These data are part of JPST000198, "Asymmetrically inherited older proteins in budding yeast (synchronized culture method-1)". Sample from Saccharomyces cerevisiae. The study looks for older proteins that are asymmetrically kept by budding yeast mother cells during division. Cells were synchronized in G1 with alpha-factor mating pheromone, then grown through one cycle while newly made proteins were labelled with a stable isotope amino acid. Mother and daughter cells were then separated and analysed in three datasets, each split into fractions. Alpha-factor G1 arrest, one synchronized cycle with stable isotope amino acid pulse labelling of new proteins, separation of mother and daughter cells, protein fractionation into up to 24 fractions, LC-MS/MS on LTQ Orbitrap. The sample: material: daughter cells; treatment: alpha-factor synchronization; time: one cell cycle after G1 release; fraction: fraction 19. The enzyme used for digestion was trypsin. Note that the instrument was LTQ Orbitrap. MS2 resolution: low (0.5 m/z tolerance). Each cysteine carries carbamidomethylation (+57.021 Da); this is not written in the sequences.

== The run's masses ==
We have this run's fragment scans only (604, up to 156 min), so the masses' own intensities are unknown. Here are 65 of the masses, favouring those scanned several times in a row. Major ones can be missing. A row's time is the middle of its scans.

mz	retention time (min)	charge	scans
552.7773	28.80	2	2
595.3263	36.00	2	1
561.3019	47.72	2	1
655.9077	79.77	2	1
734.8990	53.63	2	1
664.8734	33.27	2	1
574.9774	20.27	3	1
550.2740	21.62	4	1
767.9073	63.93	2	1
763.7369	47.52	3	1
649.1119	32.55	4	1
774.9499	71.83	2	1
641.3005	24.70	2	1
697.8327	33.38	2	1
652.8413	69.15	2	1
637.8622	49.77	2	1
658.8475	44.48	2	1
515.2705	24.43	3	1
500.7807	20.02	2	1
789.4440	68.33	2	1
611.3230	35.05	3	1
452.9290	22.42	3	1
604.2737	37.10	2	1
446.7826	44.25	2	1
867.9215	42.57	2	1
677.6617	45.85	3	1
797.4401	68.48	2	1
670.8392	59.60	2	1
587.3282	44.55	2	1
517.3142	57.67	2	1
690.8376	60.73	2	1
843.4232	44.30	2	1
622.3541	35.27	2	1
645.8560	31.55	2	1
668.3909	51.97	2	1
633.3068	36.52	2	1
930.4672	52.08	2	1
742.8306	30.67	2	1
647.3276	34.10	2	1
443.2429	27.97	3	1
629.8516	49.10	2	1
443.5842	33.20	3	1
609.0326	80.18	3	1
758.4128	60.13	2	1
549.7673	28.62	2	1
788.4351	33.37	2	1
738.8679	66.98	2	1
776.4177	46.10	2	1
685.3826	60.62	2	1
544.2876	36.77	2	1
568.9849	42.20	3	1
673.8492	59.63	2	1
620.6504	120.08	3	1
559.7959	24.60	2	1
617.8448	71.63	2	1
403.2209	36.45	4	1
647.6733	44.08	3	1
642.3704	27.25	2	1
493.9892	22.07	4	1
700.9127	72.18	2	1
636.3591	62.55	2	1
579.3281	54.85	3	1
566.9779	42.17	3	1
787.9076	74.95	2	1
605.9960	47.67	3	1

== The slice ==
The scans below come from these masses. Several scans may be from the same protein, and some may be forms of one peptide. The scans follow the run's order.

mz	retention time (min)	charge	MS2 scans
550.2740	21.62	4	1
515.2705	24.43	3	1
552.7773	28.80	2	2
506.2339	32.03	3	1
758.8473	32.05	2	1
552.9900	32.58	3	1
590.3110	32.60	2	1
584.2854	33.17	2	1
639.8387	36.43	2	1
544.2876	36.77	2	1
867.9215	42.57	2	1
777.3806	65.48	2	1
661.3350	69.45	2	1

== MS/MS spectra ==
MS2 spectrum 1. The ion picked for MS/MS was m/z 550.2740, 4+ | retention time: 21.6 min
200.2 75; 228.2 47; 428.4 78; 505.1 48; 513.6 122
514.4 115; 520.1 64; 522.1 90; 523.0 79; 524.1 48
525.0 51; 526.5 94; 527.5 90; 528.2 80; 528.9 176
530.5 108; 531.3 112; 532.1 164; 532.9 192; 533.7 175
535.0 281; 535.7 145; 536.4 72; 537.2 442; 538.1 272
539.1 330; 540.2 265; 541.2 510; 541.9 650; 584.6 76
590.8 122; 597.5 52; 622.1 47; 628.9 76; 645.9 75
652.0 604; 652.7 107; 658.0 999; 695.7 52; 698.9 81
Sequence: NLSDEKNDSRSYTNTTKPK
Match confidence: 0.60
Protein: Transposon Ty1-DR6 Gag-Pol polyprotein (TY1B-DR6, P0C2I3) (or a close relative), if the peptide is right
Assigned peaks: 428.4 -> y(11)^3, 658.0 -> y(17)^3, 228.2 -> b(2), 652.7 -> b(17)^3, 541.2 -> b(5)-H2O, 200.2 -> a(2)

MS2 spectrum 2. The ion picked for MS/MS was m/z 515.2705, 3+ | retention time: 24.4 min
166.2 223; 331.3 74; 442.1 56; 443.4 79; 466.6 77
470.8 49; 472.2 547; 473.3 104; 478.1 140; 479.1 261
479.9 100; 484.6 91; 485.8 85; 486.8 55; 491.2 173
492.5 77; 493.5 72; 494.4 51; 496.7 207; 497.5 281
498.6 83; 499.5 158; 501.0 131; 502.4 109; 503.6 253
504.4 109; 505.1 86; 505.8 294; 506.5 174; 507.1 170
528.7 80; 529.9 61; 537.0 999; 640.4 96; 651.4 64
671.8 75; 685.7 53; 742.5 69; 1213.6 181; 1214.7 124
Sequence: SRLDPALGGGSSDRR
Match confidence: 0.90
Protein: Eukaryotic translation initiation factor 4B (TIF3, P34167)
Assigned peaks: 331.3 -> y(2), 166.2 -> y(2)^2, 537.0 -> y(11)^2, 472.2 -> b(4), 640.4 -> b(6), 506.5 -> b(11)^2, 1213.6 -> b(13), 685.7 -> b(14)^2, 497.5 -> b(11)-H2O^2, 473.3 -> b(4) iso1, 1214.7 -> b(13) iso1

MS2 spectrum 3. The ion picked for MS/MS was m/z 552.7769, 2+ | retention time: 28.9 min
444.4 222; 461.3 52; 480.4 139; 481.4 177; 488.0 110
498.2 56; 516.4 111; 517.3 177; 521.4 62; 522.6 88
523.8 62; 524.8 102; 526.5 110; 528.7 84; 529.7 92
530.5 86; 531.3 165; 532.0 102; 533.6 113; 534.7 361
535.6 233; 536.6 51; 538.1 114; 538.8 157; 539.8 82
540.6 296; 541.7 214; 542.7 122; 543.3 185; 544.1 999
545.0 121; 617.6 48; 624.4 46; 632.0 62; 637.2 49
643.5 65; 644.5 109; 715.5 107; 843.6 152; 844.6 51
Sequence: CTQAYLNTK(+6.02)
Match confidence: 0.98
Protein: Nucleolar complex protein 2 (NOC2, P39744)
Assigned peaks: 481.4 -> y(4), 644.5 -> y(5), 715.5 -> y(6), 843.6 -> y(7), 461.3 -> b(4), 624.4 -> b(5), 544.1 -> p-H2O^2, 844.6 -> y(7) iso1

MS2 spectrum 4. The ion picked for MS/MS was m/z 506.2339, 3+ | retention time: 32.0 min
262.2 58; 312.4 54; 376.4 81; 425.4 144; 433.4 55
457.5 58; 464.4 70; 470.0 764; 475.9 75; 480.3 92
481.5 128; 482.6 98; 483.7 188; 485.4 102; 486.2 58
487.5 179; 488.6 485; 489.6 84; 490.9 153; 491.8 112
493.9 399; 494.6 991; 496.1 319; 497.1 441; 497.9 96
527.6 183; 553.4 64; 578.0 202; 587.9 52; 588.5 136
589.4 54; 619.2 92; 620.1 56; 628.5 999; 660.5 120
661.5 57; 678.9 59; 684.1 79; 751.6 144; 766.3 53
Sequence: CTTTSSQYYIHR
Match confidence: 0.99
Protein: Stretch-activated cation channel MID1 (MID1, P41821)
Assigned peaks: 312.4 -> y(2), 425.4 -> y(3), 588.5 -> y(4), 751.6 -> y(5), 376.4 -> y(5)^2, 483.7 -> y(7)^2, 527.6 -> y(8)^2, 578.0 -> y(9)^2, 628.5 -> y(10)^2, 678.9 -> y(11)^2, 262.2 -> b(2), 464.4 -> b(4), 766.3 -> b(7), 589.4 -> y(4) iso1

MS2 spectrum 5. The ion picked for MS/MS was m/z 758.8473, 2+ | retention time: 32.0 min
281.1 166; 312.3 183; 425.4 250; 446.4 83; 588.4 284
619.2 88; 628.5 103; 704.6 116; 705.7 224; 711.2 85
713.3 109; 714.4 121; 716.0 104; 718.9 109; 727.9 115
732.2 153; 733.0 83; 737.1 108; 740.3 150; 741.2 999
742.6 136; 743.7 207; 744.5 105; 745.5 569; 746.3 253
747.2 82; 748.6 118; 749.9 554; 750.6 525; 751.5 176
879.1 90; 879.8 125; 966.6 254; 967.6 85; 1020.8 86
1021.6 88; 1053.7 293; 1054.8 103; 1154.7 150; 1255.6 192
Same neutral mass as scan 4, at another charge and at about the same time. The peaks in common include scan 4's y(2), y(3), y(4), y(5) and y(10)^2.
Sequence: CTTTSSQYYIHR
Match confidence: 0.99
Protein: Stretch-activated cation channel MID1 (MID1, P41821)
Assigned peaks: 312.3 -> y(2), 425.4 -> y(3), 588.4 -> y(4), 751.5 -> y(5), 966.6 -> y(7), 1053.7 -> y(8), 1154.7 -> y(9), 1255.6 -> y(10), 628.5 -> y(10)^2, 446.4 -> b(4)-H2O, 749.9 -> p-H2O^2, 967.6 -> y(7) iso1, 1054.8 -> y(8) iso1

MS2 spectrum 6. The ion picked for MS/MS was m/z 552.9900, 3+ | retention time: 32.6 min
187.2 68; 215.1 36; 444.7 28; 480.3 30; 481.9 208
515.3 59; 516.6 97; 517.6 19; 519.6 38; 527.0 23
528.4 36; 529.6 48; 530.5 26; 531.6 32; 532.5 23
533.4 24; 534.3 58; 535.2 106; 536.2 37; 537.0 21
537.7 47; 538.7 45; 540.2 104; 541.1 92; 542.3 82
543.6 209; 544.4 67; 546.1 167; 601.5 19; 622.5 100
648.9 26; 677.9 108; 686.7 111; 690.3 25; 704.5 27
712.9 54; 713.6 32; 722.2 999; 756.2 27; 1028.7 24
Sequence: TLAQSKPSDKEVILK
Match confidence: 0.99
Protein: Nucleoporin NUP145 (NUP145, P49687)
Assigned peaks: 601.5 -> y(5), 1028.7 -> y(9), 622.5 -> y(11)^2, 686.7 -> y(12)^2, 722.2 -> y(13)^2, 481.9 -> y(13)^3, 215.1 -> b(2), 756.2 -> b(14)^2, 712.9 -> y(13)-H2O^2

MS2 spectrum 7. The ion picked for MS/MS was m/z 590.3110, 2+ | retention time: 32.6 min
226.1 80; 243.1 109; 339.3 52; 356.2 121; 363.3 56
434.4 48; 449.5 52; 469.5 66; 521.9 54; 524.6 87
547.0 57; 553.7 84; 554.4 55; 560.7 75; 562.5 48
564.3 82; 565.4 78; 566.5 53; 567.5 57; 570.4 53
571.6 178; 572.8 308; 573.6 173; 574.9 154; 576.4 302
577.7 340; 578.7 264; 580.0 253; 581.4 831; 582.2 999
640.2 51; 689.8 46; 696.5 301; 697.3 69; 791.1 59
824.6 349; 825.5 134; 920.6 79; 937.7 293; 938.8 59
Sequence: NQIKDFASTR
Match confidence: 0.99
Protein: Replication factor C subunit 3 (RFC3, P38629)
Assigned peaks: 363.3 -> y(3), 434.4 -> y(4), 696.5 -> y(6), 824.6 -> y(7), 937.7 -> y(8), 469.5 -> y(8)^2, 243.1 -> b(2), 356.2 -> b(3), 564.3 -> y(5)-NH3, 920.6 -> y(8)-NH3, 524.6 -> y(9)-H2O^2, 226.1 -> b(2)-NH3, 339.3 -> b(3)-NH3, 697.3 -> y(6) iso1, 825.5 -> y(7) iso1, 938.8 -> y(8) iso1

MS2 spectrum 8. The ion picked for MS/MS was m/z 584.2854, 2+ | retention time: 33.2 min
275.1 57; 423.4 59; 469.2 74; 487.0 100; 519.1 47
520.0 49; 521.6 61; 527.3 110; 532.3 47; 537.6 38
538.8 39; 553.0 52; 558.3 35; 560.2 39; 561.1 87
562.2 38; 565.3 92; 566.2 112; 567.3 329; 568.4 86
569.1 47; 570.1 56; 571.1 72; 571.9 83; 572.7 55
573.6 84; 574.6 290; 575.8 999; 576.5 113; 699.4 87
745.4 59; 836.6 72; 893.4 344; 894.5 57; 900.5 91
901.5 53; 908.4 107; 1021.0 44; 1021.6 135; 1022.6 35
Sequence: NCGHIYYIK
Match confidence: 0.99
Protein: Multifunctional methyltransferase subunit TRM112 (TRM112, P53738)
Assigned peaks: 423.4 -> y(3), 699.4 -> y(5), 836.6 -> y(6), 893.4 -> y(7), 527.3 -> y(8)^2, 275.1 -> b(2), 469.2 -> b(4), 745.4 -> b(6), 908.4 -> b(7), 1021.6 -> b(8), 565.3 -> b(5)-NH3, 894.5 -> y(7) iso1, 1022.6 -> b(8) iso1

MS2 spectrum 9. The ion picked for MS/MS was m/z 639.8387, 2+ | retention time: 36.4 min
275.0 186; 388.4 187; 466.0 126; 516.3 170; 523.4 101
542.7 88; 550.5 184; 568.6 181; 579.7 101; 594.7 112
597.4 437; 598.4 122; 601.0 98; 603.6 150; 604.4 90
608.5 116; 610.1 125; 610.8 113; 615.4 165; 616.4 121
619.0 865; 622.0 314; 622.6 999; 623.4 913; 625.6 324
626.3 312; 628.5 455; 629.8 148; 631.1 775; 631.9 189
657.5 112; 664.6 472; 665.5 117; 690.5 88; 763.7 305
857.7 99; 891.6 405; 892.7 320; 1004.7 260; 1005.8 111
Sequence: NCIQVNQQLR(+6.02)
Match confidence: 0.99
Protein: YAP1-binding protein 1 (YBP1, P38315)
Assigned peaks: 550.5 -> y(4), 664.6 -> y(5), 763.7 -> y(6), 891.6 -> y(7), 1004.7 -> y(8), 388.4 -> b(3), 516.3 -> b(4), 615.4 -> b(5), 597.4 -> b(5)-H2O, 631.1 -> p-H2O^2, 665.5 -> y(5) iso1, 1005.8 -> y(8) iso1

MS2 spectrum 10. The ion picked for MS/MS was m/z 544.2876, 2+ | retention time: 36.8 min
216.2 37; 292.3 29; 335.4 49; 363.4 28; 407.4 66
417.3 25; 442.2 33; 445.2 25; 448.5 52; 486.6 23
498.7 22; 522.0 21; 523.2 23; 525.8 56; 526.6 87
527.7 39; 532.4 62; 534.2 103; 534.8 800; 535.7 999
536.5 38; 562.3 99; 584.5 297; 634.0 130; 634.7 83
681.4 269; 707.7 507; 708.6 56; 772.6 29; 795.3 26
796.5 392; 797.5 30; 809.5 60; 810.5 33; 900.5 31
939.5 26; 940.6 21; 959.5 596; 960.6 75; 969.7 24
Sequence: none found

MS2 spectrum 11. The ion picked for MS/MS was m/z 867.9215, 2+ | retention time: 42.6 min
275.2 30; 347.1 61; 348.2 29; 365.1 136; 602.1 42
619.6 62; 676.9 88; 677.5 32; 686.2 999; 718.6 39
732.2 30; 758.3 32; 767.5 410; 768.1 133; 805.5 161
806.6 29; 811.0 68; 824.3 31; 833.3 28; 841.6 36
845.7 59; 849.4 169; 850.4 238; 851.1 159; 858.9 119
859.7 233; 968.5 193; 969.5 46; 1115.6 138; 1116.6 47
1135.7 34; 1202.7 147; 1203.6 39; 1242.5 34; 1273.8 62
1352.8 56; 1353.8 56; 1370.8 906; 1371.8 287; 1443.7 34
Sequence: NSYPASFYSVNTEKK
Match confidence: 0.99
Protein: 26S proteasome regulatory subunit RPN3 (RPN3, P40016)
Assigned peaks: 275.2 -> y(2), 619.6 -> y(5), 718.6 -> y(6), 805.5 -> y(7), 968.5 -> y(8), 1115.6 -> y(9), 1202.7 -> y(10), 1273.8 -> y(11), 1370.8 -> y(12), 686.2 -> y(12)^2, 811.0 -> y(14)^2, 365.1 -> b(3), 1352.8 -> y(12)-H2O, 1353.8 -> y(12)-NH3, 676.9 -> y(12)-H2O^2, 347.1 -> b(3)-H2O, 1443.7 -> b(13)-NH3, 767.5 -> b(7) or y(13)^2, 858.9 -> p-H2O^2, 806.6 -> y(7) iso1, 969.5 -> y(8) iso1, 1203.6 -> y(10) iso1, 1371.8 -> y(12) iso1

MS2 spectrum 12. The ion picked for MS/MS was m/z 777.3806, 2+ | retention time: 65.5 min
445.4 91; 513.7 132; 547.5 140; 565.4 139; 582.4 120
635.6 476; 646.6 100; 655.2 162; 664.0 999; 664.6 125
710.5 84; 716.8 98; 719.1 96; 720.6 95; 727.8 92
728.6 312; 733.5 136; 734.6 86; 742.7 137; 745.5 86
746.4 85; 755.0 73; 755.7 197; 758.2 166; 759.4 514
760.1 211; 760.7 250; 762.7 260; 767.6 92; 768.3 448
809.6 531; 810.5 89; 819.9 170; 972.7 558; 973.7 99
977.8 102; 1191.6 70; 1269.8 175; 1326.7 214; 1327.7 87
Sequence: NIGPSLYGCFVNGR
Match confidence: 0.90
Protein: Choline kinase (CKI1, P20485)
Assigned peaks: 445.4 -> y(4), 809.6 -> y(7), 972.7 -> y(8), 1269.8 -> y(11), 635.6 -> y(11)^2, 1326.7 -> y(12), 664.0 -> y(12)^2, 720.6 -> y(13)^2, 582.4 -> b(6), 745.5 -> b(7), 565.4 -> b(6)-NH3, 728.6 -> b(7)-NH3, 1191.6 -> b(11)-NH3, 768.3 -> p-H2O^2, 810.5 -> y(7) iso1, 973.7 -> y(8) iso1, 1327.7 -> y(12) iso1

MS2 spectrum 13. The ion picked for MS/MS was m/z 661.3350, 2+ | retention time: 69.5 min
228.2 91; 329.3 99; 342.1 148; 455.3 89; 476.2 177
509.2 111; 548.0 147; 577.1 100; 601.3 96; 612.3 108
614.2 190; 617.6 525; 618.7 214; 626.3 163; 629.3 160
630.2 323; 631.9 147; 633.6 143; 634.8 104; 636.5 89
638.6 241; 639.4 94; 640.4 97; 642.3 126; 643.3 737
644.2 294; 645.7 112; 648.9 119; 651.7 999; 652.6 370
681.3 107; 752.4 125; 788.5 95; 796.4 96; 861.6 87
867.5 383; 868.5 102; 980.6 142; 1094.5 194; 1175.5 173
Sequence: NLNIAQM(+15.99)M(+15.99)QVK
Match confidence: 0.99
Protein: Oxysterol-binding protein homolog 1 (SWH1, P35845)
Assigned peaks: 796.4 -> y(6), 867.5 -> y(7), 980.6 -> y(8), 1094.5 -> y(9), 548.0 -> y(9)^2, 228.2 -> b(2), 342.1 -> b(3), 455.3 -> b(4), 1175.5 -> b(10), 509.2 -> b(5)-NH3, 626.3 -> a(6), 868.5 -> y(7) iso1

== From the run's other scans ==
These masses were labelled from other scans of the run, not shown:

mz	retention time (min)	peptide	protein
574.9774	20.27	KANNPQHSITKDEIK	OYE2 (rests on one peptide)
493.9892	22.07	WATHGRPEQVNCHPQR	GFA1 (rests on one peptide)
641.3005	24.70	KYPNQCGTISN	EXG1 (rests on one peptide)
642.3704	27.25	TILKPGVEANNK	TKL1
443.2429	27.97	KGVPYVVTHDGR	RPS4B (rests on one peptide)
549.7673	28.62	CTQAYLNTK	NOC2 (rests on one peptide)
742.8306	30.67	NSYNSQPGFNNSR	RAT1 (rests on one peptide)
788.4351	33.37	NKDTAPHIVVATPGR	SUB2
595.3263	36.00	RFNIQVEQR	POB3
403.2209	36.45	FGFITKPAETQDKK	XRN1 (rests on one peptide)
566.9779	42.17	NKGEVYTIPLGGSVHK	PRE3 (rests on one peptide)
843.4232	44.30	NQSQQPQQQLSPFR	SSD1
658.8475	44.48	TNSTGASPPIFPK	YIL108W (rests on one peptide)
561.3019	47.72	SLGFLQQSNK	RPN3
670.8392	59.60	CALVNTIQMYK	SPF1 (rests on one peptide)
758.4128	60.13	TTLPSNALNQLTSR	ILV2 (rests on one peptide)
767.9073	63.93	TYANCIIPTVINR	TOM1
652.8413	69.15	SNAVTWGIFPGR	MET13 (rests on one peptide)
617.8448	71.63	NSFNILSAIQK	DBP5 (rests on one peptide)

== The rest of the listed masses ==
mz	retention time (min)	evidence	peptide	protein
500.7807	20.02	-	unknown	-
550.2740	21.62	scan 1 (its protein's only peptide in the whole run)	NLSDEKNDSRSYTNTTKPK (uncertain)	TY1B-DR6 (or a close relative), if the peptide is right (rests on one peptide)
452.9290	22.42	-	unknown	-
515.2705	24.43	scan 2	SRLDPALGGGSSDRR	TIF3
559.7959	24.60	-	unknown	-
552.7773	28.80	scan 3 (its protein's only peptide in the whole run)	CTQAYLNTK(+6.02)	NOC2 (rests on one peptide)
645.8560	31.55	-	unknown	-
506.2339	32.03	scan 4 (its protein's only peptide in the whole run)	CTTTSSQYYIHR	MID1 (rests on one peptide)
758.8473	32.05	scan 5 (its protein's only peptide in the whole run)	CTTTSSQYYIHR	MID1 (rests on one peptide)
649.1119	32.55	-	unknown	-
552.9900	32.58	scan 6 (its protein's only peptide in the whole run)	TLAQSKPSDKEVILK	NUP145 (rests on one peptide)
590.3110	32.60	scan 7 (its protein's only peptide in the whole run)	NQIKDFASTR	RFC3 (rests on one peptide)
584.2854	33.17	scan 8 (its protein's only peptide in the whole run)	NCGHIYYIK	TRM112 (rests on one peptide)
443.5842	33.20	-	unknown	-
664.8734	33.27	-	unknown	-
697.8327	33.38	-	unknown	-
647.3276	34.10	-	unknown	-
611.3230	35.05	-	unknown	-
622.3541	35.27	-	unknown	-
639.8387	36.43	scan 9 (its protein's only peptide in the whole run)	NCIQVNQQLR(+6.02)	YBP1 (rests on one peptide)
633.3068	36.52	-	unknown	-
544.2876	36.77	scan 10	unknown	-
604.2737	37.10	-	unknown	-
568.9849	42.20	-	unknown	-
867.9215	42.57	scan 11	NSYPASFYSVNTEKK	RPN3
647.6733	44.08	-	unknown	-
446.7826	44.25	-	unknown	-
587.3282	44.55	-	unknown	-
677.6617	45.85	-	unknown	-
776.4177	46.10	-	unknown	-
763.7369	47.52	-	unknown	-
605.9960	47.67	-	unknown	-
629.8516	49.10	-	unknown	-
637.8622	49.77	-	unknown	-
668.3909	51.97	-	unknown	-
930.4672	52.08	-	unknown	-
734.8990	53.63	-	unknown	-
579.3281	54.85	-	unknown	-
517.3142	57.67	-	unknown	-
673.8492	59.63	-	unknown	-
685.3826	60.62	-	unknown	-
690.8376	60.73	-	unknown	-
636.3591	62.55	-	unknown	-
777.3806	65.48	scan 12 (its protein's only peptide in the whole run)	NIGPSLYGCFVNGR	CKI1 (rests on one peptide)
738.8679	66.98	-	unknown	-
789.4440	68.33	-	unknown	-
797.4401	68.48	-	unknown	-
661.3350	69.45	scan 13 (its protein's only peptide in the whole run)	NLNIAQM(+15.99)M(+15.99)QVK	SWH1 (rests on one peptide)
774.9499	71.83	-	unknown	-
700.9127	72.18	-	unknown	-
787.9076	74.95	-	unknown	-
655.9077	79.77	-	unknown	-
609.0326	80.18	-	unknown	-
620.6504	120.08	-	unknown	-